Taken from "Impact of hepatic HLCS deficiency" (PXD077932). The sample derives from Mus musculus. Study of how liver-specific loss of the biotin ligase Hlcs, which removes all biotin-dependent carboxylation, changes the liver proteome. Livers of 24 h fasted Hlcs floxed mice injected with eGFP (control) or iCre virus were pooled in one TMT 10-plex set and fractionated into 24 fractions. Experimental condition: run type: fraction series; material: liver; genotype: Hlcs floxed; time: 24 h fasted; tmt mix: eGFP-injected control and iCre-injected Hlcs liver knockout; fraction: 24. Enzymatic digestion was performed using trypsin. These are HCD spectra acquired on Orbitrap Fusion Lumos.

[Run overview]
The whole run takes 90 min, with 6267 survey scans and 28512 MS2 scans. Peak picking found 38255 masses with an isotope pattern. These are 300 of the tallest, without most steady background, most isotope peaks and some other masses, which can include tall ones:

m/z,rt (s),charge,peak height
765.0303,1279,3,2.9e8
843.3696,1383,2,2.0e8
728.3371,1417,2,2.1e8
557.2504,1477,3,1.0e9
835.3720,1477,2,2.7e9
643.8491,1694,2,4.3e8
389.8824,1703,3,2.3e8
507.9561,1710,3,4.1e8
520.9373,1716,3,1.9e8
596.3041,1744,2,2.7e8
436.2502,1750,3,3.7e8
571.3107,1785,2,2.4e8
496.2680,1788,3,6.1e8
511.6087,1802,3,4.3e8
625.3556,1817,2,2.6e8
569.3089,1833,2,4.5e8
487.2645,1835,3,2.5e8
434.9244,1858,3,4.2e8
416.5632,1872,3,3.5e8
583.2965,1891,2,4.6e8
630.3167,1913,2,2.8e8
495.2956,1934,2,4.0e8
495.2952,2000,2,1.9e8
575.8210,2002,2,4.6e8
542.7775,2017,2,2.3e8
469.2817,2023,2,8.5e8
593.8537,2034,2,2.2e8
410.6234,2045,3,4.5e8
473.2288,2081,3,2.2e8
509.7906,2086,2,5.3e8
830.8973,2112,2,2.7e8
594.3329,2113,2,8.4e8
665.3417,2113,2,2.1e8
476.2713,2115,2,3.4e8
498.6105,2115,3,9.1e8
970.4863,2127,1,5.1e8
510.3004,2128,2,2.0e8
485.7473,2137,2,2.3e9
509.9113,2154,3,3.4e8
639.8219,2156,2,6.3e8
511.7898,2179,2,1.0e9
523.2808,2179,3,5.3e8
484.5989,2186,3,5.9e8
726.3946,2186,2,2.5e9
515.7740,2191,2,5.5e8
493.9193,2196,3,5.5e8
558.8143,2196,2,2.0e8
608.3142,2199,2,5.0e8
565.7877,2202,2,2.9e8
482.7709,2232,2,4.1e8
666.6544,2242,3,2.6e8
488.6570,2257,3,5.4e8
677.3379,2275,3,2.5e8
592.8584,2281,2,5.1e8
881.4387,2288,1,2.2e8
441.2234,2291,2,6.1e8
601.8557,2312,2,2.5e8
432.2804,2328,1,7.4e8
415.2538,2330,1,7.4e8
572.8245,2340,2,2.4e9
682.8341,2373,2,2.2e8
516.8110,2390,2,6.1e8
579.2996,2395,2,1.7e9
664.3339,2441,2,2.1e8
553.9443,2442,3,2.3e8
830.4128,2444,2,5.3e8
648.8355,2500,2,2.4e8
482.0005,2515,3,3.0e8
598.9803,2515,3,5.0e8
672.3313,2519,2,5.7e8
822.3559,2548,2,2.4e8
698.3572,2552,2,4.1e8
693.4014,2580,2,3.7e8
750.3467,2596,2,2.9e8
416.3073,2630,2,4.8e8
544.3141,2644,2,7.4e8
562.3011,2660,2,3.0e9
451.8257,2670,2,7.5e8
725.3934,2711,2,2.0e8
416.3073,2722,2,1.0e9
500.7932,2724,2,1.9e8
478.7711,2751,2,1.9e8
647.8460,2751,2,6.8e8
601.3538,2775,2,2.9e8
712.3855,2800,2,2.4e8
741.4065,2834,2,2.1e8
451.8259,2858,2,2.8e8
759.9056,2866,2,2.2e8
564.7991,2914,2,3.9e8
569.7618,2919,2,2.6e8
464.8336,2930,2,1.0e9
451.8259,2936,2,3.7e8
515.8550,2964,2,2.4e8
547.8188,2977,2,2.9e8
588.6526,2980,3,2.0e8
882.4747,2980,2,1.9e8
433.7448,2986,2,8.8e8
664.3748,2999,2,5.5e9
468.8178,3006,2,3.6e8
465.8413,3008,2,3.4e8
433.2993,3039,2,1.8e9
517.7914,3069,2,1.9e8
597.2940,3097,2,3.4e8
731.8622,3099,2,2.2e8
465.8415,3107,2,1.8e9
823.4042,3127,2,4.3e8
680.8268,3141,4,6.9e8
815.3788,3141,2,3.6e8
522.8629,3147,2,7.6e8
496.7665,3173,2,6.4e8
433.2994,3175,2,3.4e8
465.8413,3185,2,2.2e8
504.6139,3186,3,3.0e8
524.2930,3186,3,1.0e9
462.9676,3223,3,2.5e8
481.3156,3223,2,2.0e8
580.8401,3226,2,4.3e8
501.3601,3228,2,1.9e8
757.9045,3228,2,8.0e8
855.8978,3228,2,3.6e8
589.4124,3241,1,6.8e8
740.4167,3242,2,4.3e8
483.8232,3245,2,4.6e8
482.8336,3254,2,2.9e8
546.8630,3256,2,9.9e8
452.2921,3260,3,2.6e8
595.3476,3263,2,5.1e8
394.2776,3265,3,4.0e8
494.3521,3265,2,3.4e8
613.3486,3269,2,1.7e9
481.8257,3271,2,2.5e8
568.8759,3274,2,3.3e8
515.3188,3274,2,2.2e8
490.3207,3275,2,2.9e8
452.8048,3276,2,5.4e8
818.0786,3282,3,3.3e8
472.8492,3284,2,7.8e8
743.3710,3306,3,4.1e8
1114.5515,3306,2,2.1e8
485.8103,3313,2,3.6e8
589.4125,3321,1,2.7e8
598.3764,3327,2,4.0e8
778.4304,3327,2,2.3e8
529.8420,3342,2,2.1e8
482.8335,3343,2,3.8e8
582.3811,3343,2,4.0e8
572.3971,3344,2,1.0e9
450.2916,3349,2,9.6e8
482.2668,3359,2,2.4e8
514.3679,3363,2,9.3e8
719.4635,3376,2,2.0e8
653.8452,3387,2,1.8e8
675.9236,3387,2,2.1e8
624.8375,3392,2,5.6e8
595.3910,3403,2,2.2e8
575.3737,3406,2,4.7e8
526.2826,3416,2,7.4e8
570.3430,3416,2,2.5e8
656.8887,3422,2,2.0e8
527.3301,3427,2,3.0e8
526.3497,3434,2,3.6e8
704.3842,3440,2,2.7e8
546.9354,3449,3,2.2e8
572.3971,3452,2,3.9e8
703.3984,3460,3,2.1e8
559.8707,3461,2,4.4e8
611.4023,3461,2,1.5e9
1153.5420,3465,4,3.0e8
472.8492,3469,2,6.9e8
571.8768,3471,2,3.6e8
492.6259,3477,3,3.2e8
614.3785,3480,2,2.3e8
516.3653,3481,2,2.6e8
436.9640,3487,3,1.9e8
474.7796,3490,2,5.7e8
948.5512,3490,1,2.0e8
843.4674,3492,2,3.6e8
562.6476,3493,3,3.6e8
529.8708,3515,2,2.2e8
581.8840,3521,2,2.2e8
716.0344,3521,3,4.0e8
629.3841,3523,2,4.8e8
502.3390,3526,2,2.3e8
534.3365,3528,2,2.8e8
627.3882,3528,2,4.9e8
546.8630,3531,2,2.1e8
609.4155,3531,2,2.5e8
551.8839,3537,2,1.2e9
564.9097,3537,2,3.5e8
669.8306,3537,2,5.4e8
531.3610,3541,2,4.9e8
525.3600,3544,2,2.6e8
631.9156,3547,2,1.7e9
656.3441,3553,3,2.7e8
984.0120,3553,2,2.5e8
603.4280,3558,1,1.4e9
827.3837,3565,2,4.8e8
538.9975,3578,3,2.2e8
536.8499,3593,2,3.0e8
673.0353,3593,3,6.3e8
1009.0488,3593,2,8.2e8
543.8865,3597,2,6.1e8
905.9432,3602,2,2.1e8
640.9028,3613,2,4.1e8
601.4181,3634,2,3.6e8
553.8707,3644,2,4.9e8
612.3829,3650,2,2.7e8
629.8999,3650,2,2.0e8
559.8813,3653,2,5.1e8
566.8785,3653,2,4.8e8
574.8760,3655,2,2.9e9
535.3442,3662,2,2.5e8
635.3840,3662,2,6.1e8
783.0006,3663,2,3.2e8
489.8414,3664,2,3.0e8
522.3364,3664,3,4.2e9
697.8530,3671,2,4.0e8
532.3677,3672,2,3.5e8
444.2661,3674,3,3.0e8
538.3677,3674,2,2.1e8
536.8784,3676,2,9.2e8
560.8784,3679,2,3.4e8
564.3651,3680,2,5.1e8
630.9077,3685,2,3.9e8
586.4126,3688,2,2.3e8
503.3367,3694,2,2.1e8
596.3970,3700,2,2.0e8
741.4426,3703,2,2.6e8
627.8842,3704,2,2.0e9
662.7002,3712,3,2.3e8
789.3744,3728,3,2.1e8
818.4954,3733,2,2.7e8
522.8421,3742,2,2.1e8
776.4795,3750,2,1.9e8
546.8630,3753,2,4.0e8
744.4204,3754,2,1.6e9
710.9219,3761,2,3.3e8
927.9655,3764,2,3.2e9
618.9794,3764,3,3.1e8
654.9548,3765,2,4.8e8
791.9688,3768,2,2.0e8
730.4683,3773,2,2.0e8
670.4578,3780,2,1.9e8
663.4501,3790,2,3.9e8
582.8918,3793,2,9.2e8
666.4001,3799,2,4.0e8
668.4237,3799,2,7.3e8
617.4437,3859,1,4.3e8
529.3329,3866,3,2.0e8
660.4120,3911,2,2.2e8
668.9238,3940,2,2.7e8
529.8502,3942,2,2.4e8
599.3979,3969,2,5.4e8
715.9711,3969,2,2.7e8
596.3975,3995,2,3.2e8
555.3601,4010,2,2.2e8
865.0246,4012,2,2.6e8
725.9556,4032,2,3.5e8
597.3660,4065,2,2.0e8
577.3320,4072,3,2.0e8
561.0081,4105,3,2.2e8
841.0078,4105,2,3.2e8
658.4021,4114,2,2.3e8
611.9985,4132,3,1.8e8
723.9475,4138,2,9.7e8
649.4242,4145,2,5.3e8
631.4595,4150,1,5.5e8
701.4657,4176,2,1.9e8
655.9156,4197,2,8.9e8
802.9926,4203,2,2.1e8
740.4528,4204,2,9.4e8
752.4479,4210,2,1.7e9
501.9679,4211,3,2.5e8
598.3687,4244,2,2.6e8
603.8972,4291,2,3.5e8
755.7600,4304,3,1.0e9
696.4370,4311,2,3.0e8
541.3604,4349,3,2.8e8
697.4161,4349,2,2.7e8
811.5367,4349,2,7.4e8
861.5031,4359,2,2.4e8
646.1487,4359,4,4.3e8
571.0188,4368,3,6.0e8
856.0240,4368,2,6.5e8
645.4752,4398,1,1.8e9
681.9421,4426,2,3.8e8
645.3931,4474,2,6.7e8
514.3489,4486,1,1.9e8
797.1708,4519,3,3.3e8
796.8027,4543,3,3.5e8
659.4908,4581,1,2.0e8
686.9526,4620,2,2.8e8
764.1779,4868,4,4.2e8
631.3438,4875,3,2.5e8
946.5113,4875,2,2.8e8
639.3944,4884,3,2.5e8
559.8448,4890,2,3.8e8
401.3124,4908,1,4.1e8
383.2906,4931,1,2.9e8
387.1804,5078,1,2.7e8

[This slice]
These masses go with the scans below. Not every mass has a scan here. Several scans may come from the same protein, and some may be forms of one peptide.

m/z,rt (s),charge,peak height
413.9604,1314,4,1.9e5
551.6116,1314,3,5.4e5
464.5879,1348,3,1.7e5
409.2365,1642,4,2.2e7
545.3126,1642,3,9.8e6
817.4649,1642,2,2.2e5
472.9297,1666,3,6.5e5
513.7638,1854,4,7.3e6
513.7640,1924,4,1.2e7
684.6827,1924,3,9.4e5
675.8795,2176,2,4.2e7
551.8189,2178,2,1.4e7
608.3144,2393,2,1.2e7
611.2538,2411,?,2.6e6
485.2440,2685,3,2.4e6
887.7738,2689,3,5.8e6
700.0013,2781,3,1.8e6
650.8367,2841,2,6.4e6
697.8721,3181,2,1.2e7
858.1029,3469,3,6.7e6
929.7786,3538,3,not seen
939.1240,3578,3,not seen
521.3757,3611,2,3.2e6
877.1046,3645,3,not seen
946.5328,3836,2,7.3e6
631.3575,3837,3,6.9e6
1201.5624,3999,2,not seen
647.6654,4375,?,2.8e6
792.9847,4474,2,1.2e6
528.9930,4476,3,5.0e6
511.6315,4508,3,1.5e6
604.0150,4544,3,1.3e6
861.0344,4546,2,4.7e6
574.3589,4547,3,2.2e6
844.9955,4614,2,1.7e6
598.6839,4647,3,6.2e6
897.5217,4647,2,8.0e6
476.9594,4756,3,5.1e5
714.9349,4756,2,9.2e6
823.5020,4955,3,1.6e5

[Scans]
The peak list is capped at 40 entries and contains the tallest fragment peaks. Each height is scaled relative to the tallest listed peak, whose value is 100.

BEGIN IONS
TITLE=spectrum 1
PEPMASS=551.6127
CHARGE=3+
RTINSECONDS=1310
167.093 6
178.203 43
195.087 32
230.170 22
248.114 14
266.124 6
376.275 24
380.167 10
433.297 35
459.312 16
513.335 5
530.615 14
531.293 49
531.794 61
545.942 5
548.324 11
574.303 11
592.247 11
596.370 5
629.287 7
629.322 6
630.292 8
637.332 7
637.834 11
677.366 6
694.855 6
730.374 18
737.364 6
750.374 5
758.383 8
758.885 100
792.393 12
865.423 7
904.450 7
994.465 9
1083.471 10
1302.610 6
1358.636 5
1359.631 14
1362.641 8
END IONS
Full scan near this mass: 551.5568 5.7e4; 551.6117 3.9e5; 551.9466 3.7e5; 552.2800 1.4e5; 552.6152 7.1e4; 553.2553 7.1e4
Assignments:
- 376.275: y1
- 433.297: y2
- 548.324: y3
- 677.366: y4
- 792.393: y5
- 531.293: y7(2+)
- 637.332: y9(2+)
- 758.383: y12(2+)
- 195.087: b2
- 266.124: b3
- 380.167: b4
- 592.247: b6
- 248.114: b3-18
- 167.093: a2
- 230.170: whole tag
- 531.794: y7(2+) iso1
Peptide candidates: {"HGANPDLRDEDGK[TMT6plex]": "99%"}

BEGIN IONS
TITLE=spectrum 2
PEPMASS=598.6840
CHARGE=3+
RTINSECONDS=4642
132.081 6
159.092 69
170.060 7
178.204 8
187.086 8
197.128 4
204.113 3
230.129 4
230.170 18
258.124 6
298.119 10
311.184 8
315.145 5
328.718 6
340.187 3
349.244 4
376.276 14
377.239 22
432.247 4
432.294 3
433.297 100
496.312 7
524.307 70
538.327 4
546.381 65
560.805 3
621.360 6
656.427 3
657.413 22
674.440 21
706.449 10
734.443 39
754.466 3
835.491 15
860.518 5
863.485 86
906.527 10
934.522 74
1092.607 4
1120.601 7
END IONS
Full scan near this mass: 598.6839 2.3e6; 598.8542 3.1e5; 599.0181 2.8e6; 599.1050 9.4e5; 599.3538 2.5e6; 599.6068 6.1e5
Assignments:
- 376.276: y1
- 433.297: y2
- 546.381: y3
- 674.440: y4
- 860.518: y5
- 377.239: b1
- 524.307: b2
- 621.360: b3
- 734.443: b4
- 863.485: b5
- 934.522: b6
- 1120.601: b7
- 656.427: y4-18
- 657.413: y4-17
- 349.244: a1
- 496.312: a2
- 706.449: a4
- 835.491: a5
- 906.527: a6
- 1092.607: a7
- 230.129: int(AW-28)
- 258.124: int(AW)
- 315.145: int(WQ)
- 340.187: int(PLE)
- 159.092: immonium W
- 230.170: whole tag
Peptide candidates: {"[TMT6plex]-FFPLEAWQIGK[TMT6plex]": "99%"}

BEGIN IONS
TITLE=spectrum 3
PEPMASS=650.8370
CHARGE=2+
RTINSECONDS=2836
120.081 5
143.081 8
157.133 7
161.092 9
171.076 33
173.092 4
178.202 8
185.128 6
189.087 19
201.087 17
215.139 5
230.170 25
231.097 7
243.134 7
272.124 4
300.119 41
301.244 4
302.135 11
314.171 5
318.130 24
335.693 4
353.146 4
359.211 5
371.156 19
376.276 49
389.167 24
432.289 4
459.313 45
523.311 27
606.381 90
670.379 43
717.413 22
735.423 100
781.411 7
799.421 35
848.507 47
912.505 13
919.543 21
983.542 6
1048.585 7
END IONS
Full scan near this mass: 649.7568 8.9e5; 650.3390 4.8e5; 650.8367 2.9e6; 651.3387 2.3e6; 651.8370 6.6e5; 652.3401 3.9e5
Assignments:
- 376.276: y1
- 523.311: y2
- 670.379: y3
- 799.421: y4
- 912.505: y5
- 983.542: y6
- 189.087: b2
- 318.130: b3
- 389.167: b4
- 459.313: y2-64
- 606.381: y3-64
- 735.423: y4-64
- 781.411: y4-18
- 848.507: y5-64
- 919.543: y6-64
- 1048.585: y7-64
- 171.076: b2-18
- 300.119: b3-18
- 371.156: b4-18
- 161.092: a2
- 157.133: int(AL-28)
- 173.092: int(EA-28)
- 185.128: int(AL)
- 201.087: int(EA)
- 215.139: int(LE-28)
- 231.097: int(TE)
- 243.134: int(LE)
- 302.135: int(TEA)
- 314.171: int(EAL)
- 120.081: immonium F
- 230.170: whole tag
Peptide candidates: {"STEALEFM[Oxidation]K[TMT6plex]": "99%"}

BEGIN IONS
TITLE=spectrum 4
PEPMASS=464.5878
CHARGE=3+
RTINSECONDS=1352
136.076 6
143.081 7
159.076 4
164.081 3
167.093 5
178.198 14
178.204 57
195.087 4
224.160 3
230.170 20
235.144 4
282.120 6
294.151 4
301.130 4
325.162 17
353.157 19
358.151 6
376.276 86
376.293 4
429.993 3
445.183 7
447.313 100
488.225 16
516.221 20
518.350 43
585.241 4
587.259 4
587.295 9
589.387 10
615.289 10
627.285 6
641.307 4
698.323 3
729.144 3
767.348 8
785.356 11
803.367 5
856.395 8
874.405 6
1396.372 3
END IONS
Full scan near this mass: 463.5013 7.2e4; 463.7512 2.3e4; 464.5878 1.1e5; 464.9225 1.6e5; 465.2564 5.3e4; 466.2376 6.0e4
Assignments:
- 376.276: y1
- 447.313: y2
- 224.160: y2(2+)
- 518.350: y3
- 589.387: y4
- 159.076: b2
- 353.157: b4
- 516.221: b5
- 615.289: b6
- 803.367: b8
- 874.405: b9
- 698.323: b7-18
- 785.356: b8-18
- 856.395: b9-18
- 325.162: a4
- 488.225: a5
- 587.295: a6
- 143.081: int(AA)
- 167.093: int(GH-28)
- 195.087: int(GH)
- 282.120: int(SGH)
- 301.130: int(HY)
- 358.151: int(GHY)
- 445.183: int(SGHY)
- 136.076: immonium Y
- 230.170: whole tag
Peptide candidates: {"ASGHYVTSAAAK[TMT6plex]": "99%"}

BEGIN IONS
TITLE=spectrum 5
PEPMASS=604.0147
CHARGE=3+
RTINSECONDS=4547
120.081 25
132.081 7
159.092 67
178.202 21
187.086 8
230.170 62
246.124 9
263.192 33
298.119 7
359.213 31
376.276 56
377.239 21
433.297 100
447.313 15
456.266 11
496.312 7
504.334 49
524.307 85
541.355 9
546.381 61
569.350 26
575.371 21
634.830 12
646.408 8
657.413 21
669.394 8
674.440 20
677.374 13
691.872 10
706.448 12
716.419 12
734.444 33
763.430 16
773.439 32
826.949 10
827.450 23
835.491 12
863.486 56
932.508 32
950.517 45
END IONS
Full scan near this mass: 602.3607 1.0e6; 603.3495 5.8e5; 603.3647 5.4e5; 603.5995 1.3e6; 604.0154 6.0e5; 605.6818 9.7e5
Assignments: nothing assigned
Peptide candidates: not identified

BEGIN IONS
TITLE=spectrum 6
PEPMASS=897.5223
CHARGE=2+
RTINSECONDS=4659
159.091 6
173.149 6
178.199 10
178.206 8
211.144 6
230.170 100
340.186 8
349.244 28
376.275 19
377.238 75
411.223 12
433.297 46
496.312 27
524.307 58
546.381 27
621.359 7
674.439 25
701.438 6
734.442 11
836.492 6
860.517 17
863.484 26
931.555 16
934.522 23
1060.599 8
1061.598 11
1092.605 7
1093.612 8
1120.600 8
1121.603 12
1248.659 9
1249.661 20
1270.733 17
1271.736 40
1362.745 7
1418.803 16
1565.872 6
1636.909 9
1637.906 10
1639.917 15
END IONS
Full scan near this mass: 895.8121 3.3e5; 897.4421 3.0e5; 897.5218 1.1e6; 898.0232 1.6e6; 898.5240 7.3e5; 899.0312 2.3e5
Same neutral mass as scan 2, in a different charge state and at about the same time. Shared peaks include scan 2's b5, b6, b7, y1, y2, y3, y4 and y5.
Assignments:
- 376.275: y1
- 433.297: y2
- 546.381: y3
- 674.439: y4
- 860.517: y5
- 931.555: y6
- 1060.599: y7
- 1270.733: y9
- 377.238: b1
- 524.307: b2
- 621.359: b3
- 734.442: b4
- 863.484: b5
- 934.522: b6
- 1120.600: b7
- 1248.659: b8
- 349.244: a1
- 496.312: a2
- 1092.605: a7
- 211.144: int(PL)
- 340.186: int(PLE)
- 411.223: int(PLEA)
- 159.091: immonium W
- 230.170: whole tag
- 1061.598: y7 iso1
- 1093.612: a7 iso1
Peptide candidates: {"[TMT6plex]-FFPLEAWQIGK[TMT6plex]": "99%"}

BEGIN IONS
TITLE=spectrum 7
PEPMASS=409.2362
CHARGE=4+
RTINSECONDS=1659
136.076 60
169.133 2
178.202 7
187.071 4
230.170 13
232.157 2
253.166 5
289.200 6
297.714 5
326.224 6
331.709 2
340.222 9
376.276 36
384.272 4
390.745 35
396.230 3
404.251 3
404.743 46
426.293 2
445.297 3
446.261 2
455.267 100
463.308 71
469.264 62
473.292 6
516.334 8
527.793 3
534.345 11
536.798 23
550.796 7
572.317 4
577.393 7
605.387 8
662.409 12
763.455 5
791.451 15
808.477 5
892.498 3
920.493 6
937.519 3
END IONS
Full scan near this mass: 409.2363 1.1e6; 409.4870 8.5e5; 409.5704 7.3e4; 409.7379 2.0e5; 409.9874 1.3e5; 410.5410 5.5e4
Assignments:
- 376.276: y1
- 463.308: y2
- 232.157: y2(2+)
- 534.345: y3
- 426.293: b3
- 340.222: b6(2+)
- 808.477: b7
- 404.743: b7(2+)
- 937.519: b8
- 469.264: b8(2+)
- 550.796: b9(2+)
- 445.297: y2-18
- 516.334: y3-18
- 253.166: b2-17
- 605.387: b5-17
- 662.409: b6-17
- 331.709: b6-17(2+)
- 791.451: b7-17
- 396.230: b7-17(2+)
- 920.493: b8-17
- 187.071: int(GE)
- 136.076: immonium Y
- 230.170: whole tag
Peptide candidates: {"LRRPVGEEYASK[TMT6plex]": "99%"}

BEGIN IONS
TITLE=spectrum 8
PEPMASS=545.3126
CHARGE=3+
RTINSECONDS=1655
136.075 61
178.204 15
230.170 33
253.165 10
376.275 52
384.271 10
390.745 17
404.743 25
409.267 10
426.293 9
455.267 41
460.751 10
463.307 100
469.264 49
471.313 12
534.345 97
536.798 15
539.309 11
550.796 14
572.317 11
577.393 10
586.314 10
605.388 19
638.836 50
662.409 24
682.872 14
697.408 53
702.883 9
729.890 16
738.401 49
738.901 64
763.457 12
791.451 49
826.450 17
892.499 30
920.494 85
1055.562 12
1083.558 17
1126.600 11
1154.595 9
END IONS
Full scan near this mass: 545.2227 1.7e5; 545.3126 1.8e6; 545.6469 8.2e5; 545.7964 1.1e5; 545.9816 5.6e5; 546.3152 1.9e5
Same neutral mass as scan 7, in a different charge state and at about the same time. The peaks in common include scan 7's b3, b7(2+), b8(2+), b9(2+), y1, y2 and y3.
Assignments:
- 376.275: y1
- 463.307: y2
- 534.345: y3
- 697.408: y4
- 826.450: y5
- 682.872: y10(2+)
- 426.293: b3
- 404.743: b7(2+)
- 469.264: b8(2+)
- 550.796: b9(2+)
- 586.314: b10(2+)
- 253.165: b2-17
- 409.267: b3-17
- 605.388: b5-17
- 662.409: b6-17
- 791.451: b7-17
- 920.494: b8-17
- 460.751: b8-17(2+)
- 1083.558: b9-17
- 1154.595: b10-17
- 539.309: parent-18(3+)
- 136.075: immonium Y
- 230.170: whole tag
Peptide candidates: {"LRRPVGEEYASK[TMT6plex]": "99%"}

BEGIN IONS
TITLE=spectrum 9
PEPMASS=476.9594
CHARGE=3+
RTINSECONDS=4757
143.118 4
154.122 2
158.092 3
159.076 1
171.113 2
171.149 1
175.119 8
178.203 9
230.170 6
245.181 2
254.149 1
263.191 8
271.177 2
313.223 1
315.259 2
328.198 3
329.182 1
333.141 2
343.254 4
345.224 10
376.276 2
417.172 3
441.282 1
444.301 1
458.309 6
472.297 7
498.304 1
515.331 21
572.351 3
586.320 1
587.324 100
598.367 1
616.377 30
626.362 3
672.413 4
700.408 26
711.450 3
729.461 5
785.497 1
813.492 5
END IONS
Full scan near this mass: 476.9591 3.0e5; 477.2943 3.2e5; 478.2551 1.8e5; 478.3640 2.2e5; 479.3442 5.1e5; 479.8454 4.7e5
Assignments:
- 175.119: y1
- 345.224: y3
- 458.309: y4
- 515.331: y5
- 616.377: y6
- 729.461: y7
- 343.254: b1
- 472.297: b2
- 587.324: b3
- 700.408: b4
- 813.492: b5
- 158.092: y1-17
- 271.177: y2-17
- 328.198: y3-17
- 441.282: y4-17
- 498.304: y5-17
- 598.367: y6-18
- 711.450: y7-18
- 315.259: a1
- 444.301: a2
- 672.413: a4
- 785.497: a5
- 143.118: int(GL-28)
- 159.076: int(TG)
- 171.113: int(GL)
- 329.182: int(TGLG)
- 230.170: whole tag
Peptide candidates: {"[TMT6plex]-LEDILTGLGLR": "99%"}

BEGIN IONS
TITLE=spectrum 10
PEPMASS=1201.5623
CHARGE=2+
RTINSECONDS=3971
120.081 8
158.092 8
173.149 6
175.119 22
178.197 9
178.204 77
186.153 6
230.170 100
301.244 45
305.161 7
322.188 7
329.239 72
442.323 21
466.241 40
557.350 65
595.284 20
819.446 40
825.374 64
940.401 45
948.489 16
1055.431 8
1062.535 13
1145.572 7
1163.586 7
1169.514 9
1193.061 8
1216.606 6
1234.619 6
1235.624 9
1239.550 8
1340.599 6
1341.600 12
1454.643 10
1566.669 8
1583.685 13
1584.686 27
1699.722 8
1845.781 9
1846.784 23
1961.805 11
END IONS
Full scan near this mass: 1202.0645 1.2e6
Assignments:
- 175.119: y1
- 322.188: y2
- 466.241: y4
- 595.284: y5
- 825.374: y7
- 940.401: y8
- 1055.431: y9
- 1239.550: y11
- 1340.599: y12
- 1454.643: y13
- 1583.685: y14
- 1845.781: y16
- 329.239: b1
- 442.323: b2
- 557.350: b3
- 819.446: b5
- 948.489: b6
- 1062.535: b7
- 1163.586: b8
- 1234.619: b9
- 158.092: y1-17
- 305.161: y2-17
- 1566.669: y14-17
- 1145.572: b8-18
- 1216.606: b9-18
- 301.244: a1
- 1193.061: parent-17(2+)
- 120.081: immonium F
- 230.170: whole tag
Peptide candidates: {"[TMT6plex]-VIDFDENTALDDTEEGSFR": "99%"}

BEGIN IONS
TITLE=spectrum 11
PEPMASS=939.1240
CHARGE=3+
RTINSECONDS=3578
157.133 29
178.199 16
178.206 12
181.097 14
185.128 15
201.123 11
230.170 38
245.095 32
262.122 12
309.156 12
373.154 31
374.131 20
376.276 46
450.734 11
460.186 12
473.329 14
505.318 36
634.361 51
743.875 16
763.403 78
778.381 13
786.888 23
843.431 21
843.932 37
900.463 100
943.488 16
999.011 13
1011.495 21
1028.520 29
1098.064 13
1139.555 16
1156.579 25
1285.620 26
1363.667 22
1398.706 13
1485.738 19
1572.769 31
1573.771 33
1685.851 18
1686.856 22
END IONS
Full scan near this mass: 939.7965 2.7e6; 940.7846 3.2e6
Assignments:
- 376.276: y1
- 505.318: y2
- 634.361: y3
- 763.403: y4
- 900.463: y5
- 450.734: y5(2+)
- 1028.520: y6
- 1156.579: y7
- 1285.620: y8
- 1398.706: y9
- 1485.738: y10
- 1572.769: y11
- 786.888: y11(2+)
- 1685.851: y12
- 843.431: y12(2+)
- 943.488: y14(2+)
- 185.128: b2
- 1011.495: y6-17
- 1139.555: y7-17
- 778.381: y11-17(2+)
- 999.011: y15-17(2+)
- 1363.667: y22-18(2+)
- 157.133: a2
- 201.123: int(SI)
- 245.095: int(PM[Oxidation])
- 373.154: int(PM[Oxidation]Q)
- 374.131: int(GSND)
- 460.186: int(PM[Oxidation]QS)
- 230.170: whole tag
- 843.932: y12(2+) iso1
- 1573.771: y11 iso1
- 1686.856: y12 iso1
Peptide candidates: {"ALGSNDPM[Oxidation]QSILSSLEQQHEEEK[TMT6plex]": "95%"}

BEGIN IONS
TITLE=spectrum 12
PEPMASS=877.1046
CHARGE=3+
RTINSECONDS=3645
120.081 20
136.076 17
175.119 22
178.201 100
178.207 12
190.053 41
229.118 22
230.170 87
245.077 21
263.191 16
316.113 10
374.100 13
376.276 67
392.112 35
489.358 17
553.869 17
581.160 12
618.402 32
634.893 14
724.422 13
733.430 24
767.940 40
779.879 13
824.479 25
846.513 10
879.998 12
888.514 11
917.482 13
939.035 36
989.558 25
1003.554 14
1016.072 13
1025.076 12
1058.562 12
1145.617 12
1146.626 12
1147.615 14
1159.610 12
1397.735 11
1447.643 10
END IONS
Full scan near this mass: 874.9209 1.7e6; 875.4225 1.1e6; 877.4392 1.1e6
Assignments:
- 376.276: y1
- 489.358: y2
- 618.402: y3
- 733.430: y4
- 846.513: y5
- 724.422: y8(2+)
- 767.940: y9(2+)
- 824.479: y10(2+)
- 888.514: y11(2+)
- 939.035: y12(2+)
- 989.558: y13(2+)
- 1025.076: y14(2+)
- 190.053: b1
- 581.160: b4
- 879.998: y11-17(2+)
- 1016.072: y14-18(2+)
- 229.118: int(LD)
- 245.077: int(DE)
- 374.100: int(DEM[Oxidation]-18)
- 392.112: int(DEM[Oxidation])
- 230.170: whole tag
Peptide candidates: {"[Acetyl]-M[Oxidation]DEM[Oxidation]ATTQISK[TMT6plex]DELDELK[TMT6plex]": "99%"}

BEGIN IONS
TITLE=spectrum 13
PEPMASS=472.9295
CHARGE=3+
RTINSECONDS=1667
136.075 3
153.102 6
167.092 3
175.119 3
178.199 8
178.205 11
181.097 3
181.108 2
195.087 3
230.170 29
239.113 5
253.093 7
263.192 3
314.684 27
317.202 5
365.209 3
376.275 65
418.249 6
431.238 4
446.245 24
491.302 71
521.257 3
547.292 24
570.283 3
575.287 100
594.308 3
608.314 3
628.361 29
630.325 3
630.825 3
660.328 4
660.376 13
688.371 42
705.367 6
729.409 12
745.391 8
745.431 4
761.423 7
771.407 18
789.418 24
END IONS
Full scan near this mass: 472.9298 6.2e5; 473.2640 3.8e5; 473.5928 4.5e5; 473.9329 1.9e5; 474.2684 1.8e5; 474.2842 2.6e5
Assignments:
- 376.275: y1
- 491.302: y2
- 628.361: y3
- 314.684: y3(2+)
- 729.409: y4
- 365.209: y4(2+)
- 317.202: b1
- 446.245: b2
- 575.287: b3
- 688.371: b4
- 789.418: b5
- 521.257: b7(2+)
- 771.407: b5-18
- 418.249: a2
- 547.292: a3
- 660.376: a4
- 761.423: a5
- 239.113: int(TH)
- 253.093: int(HD)
- 230.170: whole tag
Peptide candidates: {"[TMT6plex]-SEEITHDK[TMT6plex]": "99%"}

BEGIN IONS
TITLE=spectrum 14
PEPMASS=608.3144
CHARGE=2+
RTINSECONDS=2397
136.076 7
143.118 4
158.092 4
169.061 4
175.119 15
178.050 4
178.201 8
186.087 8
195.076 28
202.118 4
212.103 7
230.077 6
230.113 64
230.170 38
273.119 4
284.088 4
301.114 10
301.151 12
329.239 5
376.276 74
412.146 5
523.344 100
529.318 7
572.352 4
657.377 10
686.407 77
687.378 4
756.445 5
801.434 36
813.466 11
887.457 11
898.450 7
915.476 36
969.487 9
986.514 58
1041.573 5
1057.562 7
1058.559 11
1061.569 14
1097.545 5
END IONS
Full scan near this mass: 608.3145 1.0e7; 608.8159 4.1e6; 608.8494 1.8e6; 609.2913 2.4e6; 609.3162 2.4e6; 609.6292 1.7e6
Assignments:
- 376.276: y1
- 523.344: y2
- 686.407: y3
- 801.434: y4
- 915.476: y5
- 986.514: y6
- 230.113: b2
- 301.151: b3
- 898.450: y5-17
- 969.487: y6-17
- 1097.545: y7-17
- 212.103: b2-18
- 202.118: a2
- 158.092: int(AN-28)
- 186.087: int(AN)
- 230.077: int(ND)
- 301.114: int(AND)
- 136.076: immonium Y
- 230.170: whole tag
Peptide candidates: {"TQANDYFK[TMT6plex]": "99%"}

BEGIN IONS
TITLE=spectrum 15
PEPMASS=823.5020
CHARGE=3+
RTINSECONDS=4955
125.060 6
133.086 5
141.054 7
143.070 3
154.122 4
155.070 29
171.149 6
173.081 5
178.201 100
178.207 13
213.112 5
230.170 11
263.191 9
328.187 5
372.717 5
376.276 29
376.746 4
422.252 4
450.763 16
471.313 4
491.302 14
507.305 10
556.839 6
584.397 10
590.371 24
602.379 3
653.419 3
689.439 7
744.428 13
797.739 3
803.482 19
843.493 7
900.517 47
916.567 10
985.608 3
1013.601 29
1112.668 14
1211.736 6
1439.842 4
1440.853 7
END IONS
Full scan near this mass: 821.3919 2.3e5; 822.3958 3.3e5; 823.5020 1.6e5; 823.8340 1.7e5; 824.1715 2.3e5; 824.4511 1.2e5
Assignments:
- 376.276: y1
- 491.302: y2
- 590.371: y3
- 689.439: y4
- 803.482: y5
- 916.567: y6
- 471.313: b2
- 584.397: b3
- 744.428: b4
- 843.493: b5
- 900.517: b6
- 1013.601: b7
- 1112.668: b8
- 1211.736: b9
- 1439.842: b11
- 985.608: a7
- 328.187: int(VLD)
- 230.170: whole tag
- 1440.853: b11 iso1
Peptide candidates: {"[TMT6plex]-QILC[Carbamidomethyl]VGLVVLDIINVVDK[TMT6plex]": "99%"}

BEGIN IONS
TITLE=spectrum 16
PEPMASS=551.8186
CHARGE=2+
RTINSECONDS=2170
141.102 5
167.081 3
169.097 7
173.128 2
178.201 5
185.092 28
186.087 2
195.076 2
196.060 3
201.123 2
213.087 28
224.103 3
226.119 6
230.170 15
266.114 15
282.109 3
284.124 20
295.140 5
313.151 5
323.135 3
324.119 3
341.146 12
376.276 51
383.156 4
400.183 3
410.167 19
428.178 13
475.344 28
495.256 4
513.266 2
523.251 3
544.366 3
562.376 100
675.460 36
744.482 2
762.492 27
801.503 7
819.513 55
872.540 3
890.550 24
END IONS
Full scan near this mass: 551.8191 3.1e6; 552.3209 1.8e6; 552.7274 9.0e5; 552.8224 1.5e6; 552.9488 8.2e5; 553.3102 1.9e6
Assignments:
- 376.276: y1
- 475.344: y2
- 562.376: y3
- 675.460: y4
- 762.492: y5
- 819.513: y6
- 890.550: y7
- 213.087: b2
- 284.124: b3
- 341.146: b4
- 428.178: b5
- 544.366: y3-18
- 744.482: y5-18
- 801.503: y6-18
- 872.540: y7-18
- 195.076: b2-18
- 266.114: b3-18
- 323.135: b4-18
- 410.167: b5-18
- 523.251: b6-18
- 185.092: a2
- 313.151: a4
- 400.183: a5
- 141.102: int(PA-28)
- 169.097: int(PA)
- 173.128: int(SI-28)
- 201.123: int(SI)
- 226.119: int(PAG)
- 513.266: int(PAGSIS)
- 230.170: whole tag
Peptide candidates: {"DPAGSISVK[TMT6plex]": "99%"}

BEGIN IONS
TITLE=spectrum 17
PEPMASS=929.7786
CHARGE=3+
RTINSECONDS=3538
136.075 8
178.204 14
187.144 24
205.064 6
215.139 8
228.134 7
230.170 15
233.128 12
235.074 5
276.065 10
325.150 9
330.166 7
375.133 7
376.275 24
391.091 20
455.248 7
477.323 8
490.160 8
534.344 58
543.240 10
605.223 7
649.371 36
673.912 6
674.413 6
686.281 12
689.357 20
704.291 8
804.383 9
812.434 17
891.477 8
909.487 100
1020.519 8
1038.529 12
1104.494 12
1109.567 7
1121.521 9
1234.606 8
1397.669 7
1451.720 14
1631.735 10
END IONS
Assignments:
- 376.275: y1
- 477.323: y2
- 534.344: y3
- 649.371: y4
- 812.434: y5
- 909.487: y6
- 455.248: y6(2+)
- 1038.529: y7
- 1109.567: y8
- 1451.720: y12
- 215.139: b2
- 330.166: b3
- 605.223: b5
- 704.291: b6
- 891.477: y6-18
- 1020.519: y7-18
- 686.281: b6-18
- 187.144: a2
- 205.064: int(M[Oxidation]G)
- 276.065: int(DC[Carbamidomethyl])
- 375.133: int(C[Carbamidomethyl]DV)
- 391.091: int(DC[Carbamidomethyl]D)
- 490.160: int(DC[Carbamidomethyl]DV)
- 543.240: int(PSGTAE)
- 136.075: immonium Y
- 230.170: whole tag
Peptide candidates: {"TIDC[Carbamidomethyl]DVITLM[Oxidation]GTPSGTAEPYDGTK[TMT6plex]": "99%"}

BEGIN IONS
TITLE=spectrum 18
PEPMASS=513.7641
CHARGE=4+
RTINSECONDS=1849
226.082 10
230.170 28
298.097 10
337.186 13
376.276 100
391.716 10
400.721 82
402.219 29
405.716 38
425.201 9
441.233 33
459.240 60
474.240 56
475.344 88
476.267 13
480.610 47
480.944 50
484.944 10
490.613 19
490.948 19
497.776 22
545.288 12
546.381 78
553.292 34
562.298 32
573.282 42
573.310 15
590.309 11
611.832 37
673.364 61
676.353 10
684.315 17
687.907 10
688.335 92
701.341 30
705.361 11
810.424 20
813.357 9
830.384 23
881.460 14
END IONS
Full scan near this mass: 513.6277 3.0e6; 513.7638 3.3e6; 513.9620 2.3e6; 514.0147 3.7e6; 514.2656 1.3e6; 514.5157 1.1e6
Assignments:
- 376.276: y1
- 673.364: y3
- 337.186: y3(2+)
- 810.424: y4
- 405.716: y4(2+)
- 881.460: y5
- 441.233: y5(2+)
- 497.776: y6(2+)
- 562.298: y7(2+)
- 611.832: y8(2+)
- 676.353: y9(2+)
- 402.219: b2
- 459.240: b3
- 573.282: b4
- 701.341: b5
- 830.384: b6
- 553.292: y7-18(2+)
- 684.315: b5-17
- 813.357: b6-17
- 545.288: a4
- 298.097: int(HC[Carbamidomethyl])
- 230.170: whole tag
Peptide candidates: {"[TMT6plex]-N[Deamidated]GGNQEVEIAHC[Carbamidomethyl]HK[TMT6plex]": "95%"}

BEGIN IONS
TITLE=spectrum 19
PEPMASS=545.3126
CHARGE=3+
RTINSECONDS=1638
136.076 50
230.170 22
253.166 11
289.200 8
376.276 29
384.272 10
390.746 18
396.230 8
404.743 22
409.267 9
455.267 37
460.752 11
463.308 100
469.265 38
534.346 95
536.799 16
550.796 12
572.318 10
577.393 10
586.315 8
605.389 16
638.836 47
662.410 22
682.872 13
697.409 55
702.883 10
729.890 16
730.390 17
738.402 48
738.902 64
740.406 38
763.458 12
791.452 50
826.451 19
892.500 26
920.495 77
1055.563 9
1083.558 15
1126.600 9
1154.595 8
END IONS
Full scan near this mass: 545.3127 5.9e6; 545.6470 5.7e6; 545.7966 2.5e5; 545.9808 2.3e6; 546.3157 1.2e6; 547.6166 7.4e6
Same precursor as scan 8 and at about the same time. The peaks in common include that scan's b9(2+), b10(2+), y1, y2, y3, y4, y5 and y10(2+).
Assignments:
- 376.276: y1
- 463.308: y2
- 534.346: y3
- 697.409: y4
- 826.451: y5
- 682.872: y10(2+)
- 404.743: b7(2+)
- 469.265: b8(2+)
- 550.796: b9(2+)
- 586.315: b10(2+)
- 253.166: b2-17
- 409.267: b3-17
- 605.389: b5-17
- 662.410: b6-17
- 791.452: b7-17
- 396.230: b7-17(2+)
- 920.495: b8-17
- 460.752: b8-17(2+)
- 1083.558: b9-17
- 1154.595: b10-17
- 136.076: immonium Y
- 230.170: whole tag
Peptide candidates: {"LRRPVGEEYASK[TMT6plex]": "99%"}

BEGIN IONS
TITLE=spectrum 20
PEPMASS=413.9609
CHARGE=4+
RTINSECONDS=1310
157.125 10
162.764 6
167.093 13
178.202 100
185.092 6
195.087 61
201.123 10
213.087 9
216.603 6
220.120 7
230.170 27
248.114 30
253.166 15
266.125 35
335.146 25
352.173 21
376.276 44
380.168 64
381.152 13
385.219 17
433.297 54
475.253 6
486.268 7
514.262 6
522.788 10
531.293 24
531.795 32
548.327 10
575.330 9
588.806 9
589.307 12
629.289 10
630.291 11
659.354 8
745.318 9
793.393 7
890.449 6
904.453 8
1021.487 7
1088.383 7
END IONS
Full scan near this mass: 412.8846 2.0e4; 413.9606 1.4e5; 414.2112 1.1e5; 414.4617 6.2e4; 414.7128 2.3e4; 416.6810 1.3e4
The same neutral mass as scan 1, at another charge and at about the same time. Recurring here: that scan's b2, b3, b4, y1, y2, y3 and y7(2+).
Assignments:
- 376.276: y1
- 433.297: y2
- 548.327: y3
- 531.293: y7(2+)
- 588.806: y8(2+)
- 195.087: b2
- 266.125: b3
- 380.168: b4
- 659.354: y4-18
- 248.114: b3-18
- 167.093: a2
- 352.173: a4
- 185.092: int(PD-28)
- 213.087: int(PD)
- 385.219: int(DLR)
- 514.262: int(LRDE)
- 230.170: whole tag
- 531.795: y7(2+) iso1
- 589.307: y8(2+) iso1
Peptide candidates: {"HGANPDLRDEDGK[TMT6plex]": "99%"}

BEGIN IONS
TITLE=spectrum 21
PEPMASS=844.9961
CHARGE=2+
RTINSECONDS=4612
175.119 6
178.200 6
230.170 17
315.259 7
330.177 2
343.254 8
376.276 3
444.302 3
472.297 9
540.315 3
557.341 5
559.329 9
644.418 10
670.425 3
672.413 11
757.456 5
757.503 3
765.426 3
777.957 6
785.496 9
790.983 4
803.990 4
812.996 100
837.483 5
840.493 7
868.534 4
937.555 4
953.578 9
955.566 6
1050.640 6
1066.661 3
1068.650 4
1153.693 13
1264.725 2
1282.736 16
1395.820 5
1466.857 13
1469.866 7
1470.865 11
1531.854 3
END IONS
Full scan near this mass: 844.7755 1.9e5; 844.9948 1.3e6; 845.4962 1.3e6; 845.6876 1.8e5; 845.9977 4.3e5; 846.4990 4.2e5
Assignments:
- 175.119: y1
- 557.341: y5
- 670.425: y6
- 757.456: y7
- 343.254: b1
- 472.297: b2
- 559.329: b3
- 672.413: b4
- 785.496: b5
- 330.177: y3-17
- 540.315: y5-17
- 840.493: y8-64
- 953.578: y9-64
- 1066.661: y10-64
- 1153.693: y11-64
- 1282.736: y12-64
- 868.534: b6-64
- 955.566: b7-64
- 1068.650: b8-64
- 315.259: a1
- 444.302: a2
- 644.418: a4
- 757.503: a5
- 812.996: parent-64(2+)
- 230.170: whole tag
Peptide candidates: {"[TMT6plex]-IESILM[Oxidation]SLPLTAR": "99%"}

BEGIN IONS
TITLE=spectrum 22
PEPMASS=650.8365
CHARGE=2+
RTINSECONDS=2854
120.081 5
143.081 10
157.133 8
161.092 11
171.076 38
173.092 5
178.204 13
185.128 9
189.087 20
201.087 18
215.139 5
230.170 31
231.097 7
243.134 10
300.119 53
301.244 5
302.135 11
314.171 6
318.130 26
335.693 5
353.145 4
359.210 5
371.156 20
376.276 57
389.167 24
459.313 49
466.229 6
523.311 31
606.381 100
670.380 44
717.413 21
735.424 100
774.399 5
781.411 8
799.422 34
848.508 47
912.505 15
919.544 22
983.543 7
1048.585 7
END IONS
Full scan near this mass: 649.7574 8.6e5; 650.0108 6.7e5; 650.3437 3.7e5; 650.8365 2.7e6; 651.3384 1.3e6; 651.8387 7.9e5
Same precursor as scan 3 and at about the same time. Shared peaks include that scan's b3, b4, y1, y2, y3, y4, y5 and y6.
Assignments:
- 376.276: y1
- 523.311: y2
- 670.380: y3
- 799.422: y4
- 912.505: y5
- 983.543: y6
- 189.087: b2
- 318.130: b3
- 389.167: b4
- 459.313: y2-64
- 606.381: y3-64
- 735.424: y4-64
- 781.411: y4-18
- 848.508: y5-64
- 919.544: y6-64
- 1048.585: y7-64
- 171.076: b2-18
- 300.119: b3-18
- 371.156: b4-18
- 161.092: a2
- 157.133: int(AL-28)
- 173.092: int(EA-28)
- 185.128: int(AL)
- 201.087: int(EA)
- 215.139: int(LE-28)
- 231.097: int(TE)
- 243.134: int(LE)
- 302.135: int(TEA)
- 314.171: int(EAL)
- 120.081: immonium F
- 230.170: whole tag
Peptide candidates: {"STEALEFM[Oxidation]K[TMT6plex]": "99%"}

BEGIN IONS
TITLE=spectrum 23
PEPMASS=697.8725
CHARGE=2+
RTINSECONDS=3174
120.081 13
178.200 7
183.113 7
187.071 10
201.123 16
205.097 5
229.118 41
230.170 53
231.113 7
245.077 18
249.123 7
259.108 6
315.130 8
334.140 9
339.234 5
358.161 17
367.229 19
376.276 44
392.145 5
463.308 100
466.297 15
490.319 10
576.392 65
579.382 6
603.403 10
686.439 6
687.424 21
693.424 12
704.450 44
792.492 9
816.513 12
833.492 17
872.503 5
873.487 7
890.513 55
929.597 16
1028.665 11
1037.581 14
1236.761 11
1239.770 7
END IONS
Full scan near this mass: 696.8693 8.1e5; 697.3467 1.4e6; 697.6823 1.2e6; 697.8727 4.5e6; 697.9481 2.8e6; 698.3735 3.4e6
Assignments:
- 376.276: y1
- 463.308: y2
- 576.392: y3
- 704.450: y4
- 833.492: y5
- 890.513: y6
- 1037.581: y7
- 229.118: b2
- 358.161: b3
- 686.439: y4-18
- 687.424: y4-17
- 872.503: y6-18
- 873.487: y6-17
- 201.123: a2
- 187.071: int(GE)
- 205.097: int(FG)
- 245.077: int(DE)
- 315.130: int(GEQ)
- 334.140: int(EFG)
- 392.145: int(DEF)
- 120.081: immonium F
- 230.170: whole tag
Peptide candidates: {"LDEFGEQLSK[TMT6plex]": "99%"}

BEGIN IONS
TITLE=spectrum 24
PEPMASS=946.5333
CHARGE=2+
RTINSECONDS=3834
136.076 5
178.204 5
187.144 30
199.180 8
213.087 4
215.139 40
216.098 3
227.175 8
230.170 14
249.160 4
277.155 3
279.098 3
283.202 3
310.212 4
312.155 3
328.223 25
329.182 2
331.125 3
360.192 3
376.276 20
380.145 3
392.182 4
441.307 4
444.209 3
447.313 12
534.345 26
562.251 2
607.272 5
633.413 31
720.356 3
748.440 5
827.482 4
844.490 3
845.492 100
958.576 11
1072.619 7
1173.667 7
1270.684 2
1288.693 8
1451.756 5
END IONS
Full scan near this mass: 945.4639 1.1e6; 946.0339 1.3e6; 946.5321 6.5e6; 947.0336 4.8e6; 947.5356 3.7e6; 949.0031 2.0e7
Assignments:
- 376.276: y1
- 447.313: y2
- 534.345: y3
- 633.413: y4
- 748.440: y5
- 845.492: y6
- 958.576: y7
- 1072.619: y8
- 1173.667: y9
- 1288.693: y10
- 1451.756: y11
- 215.139: b2
- 328.223: b3
- 441.307: b4
- 827.482: y6-18
- 1270.684: y10-18
- 310.212: b3-18
- 187.144: a2
- 199.180: int(II-28)
- 213.087: int(PD)
- 216.098: int(TN)
- 227.175: int(II)
- 249.160: int(LY-28)
- 277.155: int(LY)
- 279.098: int(YD)
- 312.155: int(PDV)
- 329.182: int(TNL)
- 331.125: int(DTN)
- 380.145: int(YDT)
- 392.182: int(LYD)
- 444.209: int(DTNL)
- 136.076: immonium Y
- 230.170: whole tag
Peptide candidates: {"TIILYDTNLPDVSAK[TMT6plex]": "99%"}

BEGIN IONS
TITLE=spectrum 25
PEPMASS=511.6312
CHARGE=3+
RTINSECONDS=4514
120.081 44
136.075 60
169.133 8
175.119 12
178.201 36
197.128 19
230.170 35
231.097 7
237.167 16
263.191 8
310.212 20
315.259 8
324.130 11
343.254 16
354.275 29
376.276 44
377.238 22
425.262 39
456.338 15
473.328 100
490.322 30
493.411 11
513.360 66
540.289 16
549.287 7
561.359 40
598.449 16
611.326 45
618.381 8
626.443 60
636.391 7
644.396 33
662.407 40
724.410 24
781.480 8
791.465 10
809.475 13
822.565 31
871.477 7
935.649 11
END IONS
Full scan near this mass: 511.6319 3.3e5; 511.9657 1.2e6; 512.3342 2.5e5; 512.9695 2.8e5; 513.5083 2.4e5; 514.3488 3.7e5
Assignments:
- 175.119: y1
- 425.262: y3
- 540.289: y4
- 611.326: y5
- 724.410: y6
- 871.477: y7
- 377.238: b1
- 490.322: b2
- 561.359: b3
- 662.407: b4
- 809.475: b5
- 644.396: b4-18
- 791.465: b5-18
- 781.480: a5
- 324.130: int(ADH)
- 120.081: immonium F
- 230.170: whole tag
Peptide candidates: {"[TMT6plex]-FIATFIADHIR": "99%"}

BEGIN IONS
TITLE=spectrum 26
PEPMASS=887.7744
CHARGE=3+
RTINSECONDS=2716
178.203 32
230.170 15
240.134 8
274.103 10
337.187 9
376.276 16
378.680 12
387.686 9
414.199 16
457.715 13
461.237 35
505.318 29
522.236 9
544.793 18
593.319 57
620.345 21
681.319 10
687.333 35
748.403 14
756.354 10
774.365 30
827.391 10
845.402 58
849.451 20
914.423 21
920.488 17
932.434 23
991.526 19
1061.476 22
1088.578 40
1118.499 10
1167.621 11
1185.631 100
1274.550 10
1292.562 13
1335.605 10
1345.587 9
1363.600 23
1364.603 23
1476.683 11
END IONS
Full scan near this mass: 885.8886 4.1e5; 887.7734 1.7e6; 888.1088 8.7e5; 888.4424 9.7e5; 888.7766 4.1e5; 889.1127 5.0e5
Assignments:
- 376.276: y1
- 505.318: y2
- 620.345: y3
- 748.403: y4
- 849.451: y5
- 920.488: y6
- 991.526: y7
- 1088.578: y8
- 544.793: y8(2+)
- 1185.631: y9
- 593.319: y9(2+)
- 461.237: b2
- 687.333: b4
- 774.365: b5
- 845.402: b6
- 932.434: b7
- 1061.476: b8
- 1118.499: b9
- 1292.562: b11
- 1363.600: b12
- 1476.683: b13
- 1167.621: y9-18
- 756.354: b5-18
- 827.391: b6-18
- 914.423: b7-18
- 1274.550: b11-18
- 1345.587: b12-18
- 1335.605: a12
- 240.134: int(PAA)
- 274.103: int(SEG)
- 337.187: int(PPAA)
- 230.170: whole tag
- 1364.603: b12 iso1
Peptide candidates: {"[TMT6plex]-AC[Carbamidomethyl]PESASEGSSALPPAATQDEK[TMT6plex]": "99%"}

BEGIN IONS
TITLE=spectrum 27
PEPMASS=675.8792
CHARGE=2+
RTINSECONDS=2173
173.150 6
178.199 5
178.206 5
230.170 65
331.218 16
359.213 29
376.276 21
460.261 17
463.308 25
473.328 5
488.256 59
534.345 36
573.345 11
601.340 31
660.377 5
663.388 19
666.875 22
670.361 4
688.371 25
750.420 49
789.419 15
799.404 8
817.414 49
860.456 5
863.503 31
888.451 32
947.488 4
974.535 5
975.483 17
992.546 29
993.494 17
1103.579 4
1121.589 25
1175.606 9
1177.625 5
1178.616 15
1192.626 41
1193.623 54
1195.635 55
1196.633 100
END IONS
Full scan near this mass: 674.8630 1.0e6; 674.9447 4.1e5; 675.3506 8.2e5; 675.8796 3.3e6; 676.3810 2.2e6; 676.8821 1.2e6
Assignments:
- 376.276: y1
- 463.308: y2
- 534.345: y3
- 663.388: y4
- 750.420: y5
- 863.503: y6
- 992.546: y7
- 359.213: b1
- 488.256: b2
- 601.340: b3
- 688.371: b4
- 817.414: b5
- 888.451: b6
- 975.483: b7
- 974.535: y7-18
- 670.361: b4-18
- 799.404: b5-18
- 331.218: a1
- 460.261: a2
- 573.345: a3
- 660.377: a4
- 789.419: a5
- 860.456: a6
- 947.488: a7
- 666.875: parent-18(2+)
- 230.170: whole tag
Peptide candidates: {"[TMT6plex]-EELSEASK[TMT6plex]": "99%"}

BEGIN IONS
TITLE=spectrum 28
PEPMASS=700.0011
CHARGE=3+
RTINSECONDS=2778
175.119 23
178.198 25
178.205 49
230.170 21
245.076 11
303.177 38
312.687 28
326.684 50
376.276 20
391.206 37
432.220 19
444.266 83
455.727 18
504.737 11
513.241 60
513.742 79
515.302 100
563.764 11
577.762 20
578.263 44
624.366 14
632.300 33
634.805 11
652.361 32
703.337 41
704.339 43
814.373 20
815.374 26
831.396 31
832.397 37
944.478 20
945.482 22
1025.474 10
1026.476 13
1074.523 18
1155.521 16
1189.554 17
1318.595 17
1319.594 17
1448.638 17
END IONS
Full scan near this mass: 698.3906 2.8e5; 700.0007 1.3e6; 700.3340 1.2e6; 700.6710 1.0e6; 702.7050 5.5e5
Assignments:
- 175.119: y1
- 303.177: y2
- 432.220: y3
- 632.300: y5
- 703.337: y6
- 831.396: y7
- 944.478: y8
- 444.266: b2
- 515.302: b3
- 652.361: b4
- 326.684: b4(2+)
- 391.206: b5(2+)
- 455.727: b6(2+)
- 1025.474: b7
- 513.241: b7(2+)
- 577.762: b8(2+)
- 814.373: y7-17
- 624.366: a4
- 245.076: int(ED)
- 230.170: whole tag
- 945.482: y8 iso1
- 1026.476: b7 iso1
Peptide candidates: {"[TMT6plex]-VDAHEEDELQAAEEQR": "99%"}

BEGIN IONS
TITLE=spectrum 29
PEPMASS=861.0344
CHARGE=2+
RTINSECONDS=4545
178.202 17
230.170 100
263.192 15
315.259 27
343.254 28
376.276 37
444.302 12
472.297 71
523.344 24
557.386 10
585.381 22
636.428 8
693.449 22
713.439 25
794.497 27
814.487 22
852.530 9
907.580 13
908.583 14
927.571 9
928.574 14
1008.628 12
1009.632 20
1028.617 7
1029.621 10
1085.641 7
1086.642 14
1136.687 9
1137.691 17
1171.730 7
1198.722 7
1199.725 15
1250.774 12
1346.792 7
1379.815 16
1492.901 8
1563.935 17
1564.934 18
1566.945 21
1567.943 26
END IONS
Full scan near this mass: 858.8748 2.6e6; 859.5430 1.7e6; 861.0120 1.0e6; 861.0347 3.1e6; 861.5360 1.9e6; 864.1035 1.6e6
Assignments:
- 376.276: y1
- 523.344: y2
- 636.428: y3
- 693.449: y4
- 794.497: y5
- 907.580: y6
- 1008.628: y7
- 1136.687: y8
- 343.254: b1
- 472.297: b2
- 585.381: b3
- 713.439: b4
- 814.487: b5
- 927.571: b6
- 1028.617: b7
- 1085.641: b8
- 1198.722: b9
- 315.259: a1
- 444.302: a2
- 557.386: a3
- 230.170: whole tag
- 908.583: y6 iso1
Peptide candidates: {"[TMT6plex]-IEIQTLTGLFK[TMT6plex]": "99%"}

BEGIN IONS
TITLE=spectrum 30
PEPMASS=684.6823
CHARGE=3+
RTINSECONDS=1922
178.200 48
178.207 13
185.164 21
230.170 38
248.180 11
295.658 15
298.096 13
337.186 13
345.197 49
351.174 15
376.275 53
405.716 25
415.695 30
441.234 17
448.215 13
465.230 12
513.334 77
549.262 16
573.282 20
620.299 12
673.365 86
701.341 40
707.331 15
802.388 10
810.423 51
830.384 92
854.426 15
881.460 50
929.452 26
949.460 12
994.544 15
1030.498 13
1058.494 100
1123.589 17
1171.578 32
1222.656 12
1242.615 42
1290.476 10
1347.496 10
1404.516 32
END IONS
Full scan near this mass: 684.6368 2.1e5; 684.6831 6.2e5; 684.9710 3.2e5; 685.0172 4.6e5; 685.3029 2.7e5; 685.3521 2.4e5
Same neutral mass as scan 18, at another charge. The peaks in common include that scan's b6, y1, y3, y3(2+), y4, y4(2+), y5 and y5(2+).
Assignments:
- 376.275: y1
- 513.334: y2
- 673.365: y3
- 337.186: y3(2+)
- 810.423: y4
- 405.716: y4(2+)
- 881.460: y5
- 441.234: y5(2+)
- 994.544: y6
- 1123.589: y7
- 1222.656: y8
- 854.426: y13(2+)
- 345.197: b1
- 573.282: b4
- 701.341: b5
- 830.384: b6
- 929.452: b7
- 1058.494: b8
- 1171.578: b9
- 1242.615: b10
- 802.388: a6
- 1030.498: a8
- 298.096: int(HC[Carbamidomethyl])
- 230.170: whole tag
Peptide candidates: {"[TMT6plex]-N[Deamidated]GGNQEVEIAHC[Carbamidomethyl]HK[TMT6plex]": "99%"}

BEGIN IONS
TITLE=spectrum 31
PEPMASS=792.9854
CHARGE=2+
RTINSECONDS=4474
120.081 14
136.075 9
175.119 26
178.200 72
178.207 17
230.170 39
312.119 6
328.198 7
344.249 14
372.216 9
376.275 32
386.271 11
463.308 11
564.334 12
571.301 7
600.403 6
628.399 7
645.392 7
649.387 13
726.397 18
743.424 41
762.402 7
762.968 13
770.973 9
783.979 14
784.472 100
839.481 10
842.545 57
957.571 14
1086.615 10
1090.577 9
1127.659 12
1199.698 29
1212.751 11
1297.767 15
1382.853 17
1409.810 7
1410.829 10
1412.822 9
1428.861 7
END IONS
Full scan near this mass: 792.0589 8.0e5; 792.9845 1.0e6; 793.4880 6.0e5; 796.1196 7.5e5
Relative to scan 9, the neutral mass is about 156.10 Da heavier. The peaks in common include that scan's y1. Shifted by that mass: that scan's b2 to 628.399 (b3 here), b3 to 743.424 (b4 here).
Assignments:
- 175.119: y1
- 842.545: y8
- 957.571: y9
- 1086.615: y10
- 1199.698: y11
- 386.271: b1
- 628.399: b3
- 743.424: b4
- 1127.659: b8
- 564.334: b8(2+)
- 1297.767: b10
- 649.387: b10(2+)
- 328.198: y3-17
- 726.397: b4-17
- 839.481: b5-17
- 600.403: a3
- 783.979: parent-18(2+)
- 784.472: parent-17(2+)
- 230.170: whole tag
Peptide candidates: {"[TMT6plex]-RLEDILTGLGLR": "99%"}

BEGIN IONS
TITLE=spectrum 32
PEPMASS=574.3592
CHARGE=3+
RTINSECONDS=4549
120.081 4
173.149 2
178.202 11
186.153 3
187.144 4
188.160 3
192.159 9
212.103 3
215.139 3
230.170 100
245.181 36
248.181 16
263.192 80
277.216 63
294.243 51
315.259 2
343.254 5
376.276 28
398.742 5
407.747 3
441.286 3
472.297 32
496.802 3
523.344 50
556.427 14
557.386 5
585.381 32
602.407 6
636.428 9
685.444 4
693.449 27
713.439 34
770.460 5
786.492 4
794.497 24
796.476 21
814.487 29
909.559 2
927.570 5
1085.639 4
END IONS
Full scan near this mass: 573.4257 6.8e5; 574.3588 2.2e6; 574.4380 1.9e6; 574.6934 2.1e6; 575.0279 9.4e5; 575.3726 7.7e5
The same neutral mass as scan 29, in a different charge state and at about the same time. Shared peaks include scan 29's b5, b6, b8, y1, y2, y3, y4 and y5.
Assignments:
- 376.276: y1
- 523.344: y2
- 636.428: y3
- 693.449: y4
- 794.497: y5
- 343.254: b1
- 472.297: b2
- 585.381: b3
- 713.439: b4
- 814.487: b5
- 927.570: b6
- 1085.639: b8
- 796.476: b5-18
- 909.559: b6-18
- 315.259: a1
- 557.386: a3
- 685.444: a4
- 786.492: a5
- 187.144: int(TL-28)
- 215.139: int(TL)
- 120.081: immonium F
- 230.170: whole tag
Peptide candidates: {"[TMT6plex]-IEIQTLTGLFK[TMT6plex]": "99%"}

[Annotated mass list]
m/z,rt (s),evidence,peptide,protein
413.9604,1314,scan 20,HGANPDLRDEDGK[TMT6plex],Hectd1
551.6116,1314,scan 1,HGANPDLRDEDGK[TMT6plex],Hectd1
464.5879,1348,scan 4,ASGHYVTSAAAK[TMT6plex],Cobll1
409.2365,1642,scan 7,LRRPVGEEYASK[TMT6plex],Hdhd3
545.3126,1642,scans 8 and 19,LRRPVGEEYASK[TMT6plex],Hdhd3
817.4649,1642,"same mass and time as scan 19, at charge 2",LRRPVGEEYASK[TMT6plex],Hdhd3
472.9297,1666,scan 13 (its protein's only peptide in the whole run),[TMT6plex]-SEEITHDK[TMT6plex],Ubr1 (rests on one peptide)
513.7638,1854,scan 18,[TMT6plex]-N[Deamidated]GGNQEVEIAHC[Carbamidomethyl]HK[TMT6plex],Prkar2a
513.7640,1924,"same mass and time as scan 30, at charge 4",[TMT6plex]-N[Deamidated]GGNQEVEIAHC[Carbamidomethyl]HK[TMT6plex],Prkar2a
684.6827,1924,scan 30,[TMT6plex]-N[Deamidated]GGNQEVEIAHC[Carbamidomethyl]HK[TMT6plex],Prkar2a
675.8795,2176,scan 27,[TMT6plex]-EELSEASK[TMT6plex],Cobll1
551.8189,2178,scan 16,DPAGSISVK[TMT6plex],Cobll1
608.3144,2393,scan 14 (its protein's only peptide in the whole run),TQANDYFK[TMT6plex],Ppp5c (rests on one peptide)
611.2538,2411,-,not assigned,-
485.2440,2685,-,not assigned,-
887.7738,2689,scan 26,[TMT6plex]-AC[Carbamidomethyl]PESASEGSSALPPAATQDEK[TMT6plex],Cobll1
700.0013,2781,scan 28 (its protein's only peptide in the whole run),[TMT6plex]-VDAHEEDELQAAEEQR,Ccdc93 (rests on one peptide)
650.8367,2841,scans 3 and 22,STEALEFM[Oxidation]K[TMT6plex],Bsdc1
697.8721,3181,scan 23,LDEFGEQLSK[TMT6plex],Atp2a2 (or a close relative)
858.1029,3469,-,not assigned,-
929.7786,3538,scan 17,TIDC[Carbamidomethyl]DVITLM[Oxidation]GTPSGTAEPYDGTK[TMT6plex],Bsdc1
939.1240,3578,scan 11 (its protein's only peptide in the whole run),ALGSNDPM[Oxidation]QSILSSLEQQHEEEK[TMT6plex],Kif13b (rests on one peptide)
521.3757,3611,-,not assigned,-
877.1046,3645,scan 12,[Acetyl]-M[Oxidation]DEM[Oxidation]ATTQISK[TMT6plex]DELDELK[TMT6plex],Pls3
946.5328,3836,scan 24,TIILYDTNLPDVSAK[TMT6plex],Khk
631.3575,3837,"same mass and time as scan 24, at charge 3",TIILYDTNLPDVSAK[TMT6plex],Khk
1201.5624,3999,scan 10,[TMT6plex]-VIDFDENTALDDTEEGSFR,Rcn2
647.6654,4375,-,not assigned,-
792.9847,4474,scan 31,[TMT6plex]-RLEDILTGLGLR,Hdhd3
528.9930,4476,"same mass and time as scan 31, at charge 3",[TMT6plex]-RLEDILTGLGLR,Hdhd3
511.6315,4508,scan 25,[TMT6plex]-FIATFIADHIR,Esd
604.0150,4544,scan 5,not assigned,-
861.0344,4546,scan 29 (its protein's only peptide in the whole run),[TMT6plex]-IEIQTLTGLFK[TMT6plex],Casp6 (rests on one peptide)
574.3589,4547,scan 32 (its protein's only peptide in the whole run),[TMT6plex]-IEIQTLTGLFK[TMT6plex],Casp6 (rests on one peptide)
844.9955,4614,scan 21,[TMT6plex]-IESILM[Oxidation]SLPLTAR,Cpox
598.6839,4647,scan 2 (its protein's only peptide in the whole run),[TMT6plex]-FFPLEAWQIGK[TMT6plex],glutathione transferase (G3UYJ7) (rests on one peptide)
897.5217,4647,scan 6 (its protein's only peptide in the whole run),[TMT6plex]-FFPLEAWQIGK[TMT6plex],glutathione transferase (G3UYJ7) (rests on one peptide)
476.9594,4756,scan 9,[TMT6plex]-LEDILTGLGLR,Hdhd3
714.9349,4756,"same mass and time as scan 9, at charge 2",[TMT6plex]-LEDILTGLGLR,Hdhd3
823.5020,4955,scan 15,[TMT6plex]-QILC[Carbamidomethyl]VGLVVLDIINVVDK[TMT6plex],Khk

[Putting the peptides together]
- Scans 3, 17 and 22: 2 peptides of BSD domain-containing protein 1 (Bsdc1, Q80Y55). These scans cover residues 25-33 and 96-119 of its 427 residues.
- Scans 4, 16, 26 and 27: 4 peptides of Cordon-bleu protein-like 1 (Cobll1, Q3UMF0). These scans cover residues 504-520, 957-968 and 1147-1168 of its 1273 residues.
- Scans 7, 8, 9, 19 and 31: 3 peptides of Haloacid dehalogenase-like hydrolase domain-containing protein 3 (Hdhd3, Q9CYW4). These scans cover residues 21-32 and 140-151 of its 251 residues.
- Scans 15 and 24: 2 peptides of Ketohexokinase (Khk, P97328). These scans cover residues 5-22 and 109-123 of its 298 residues.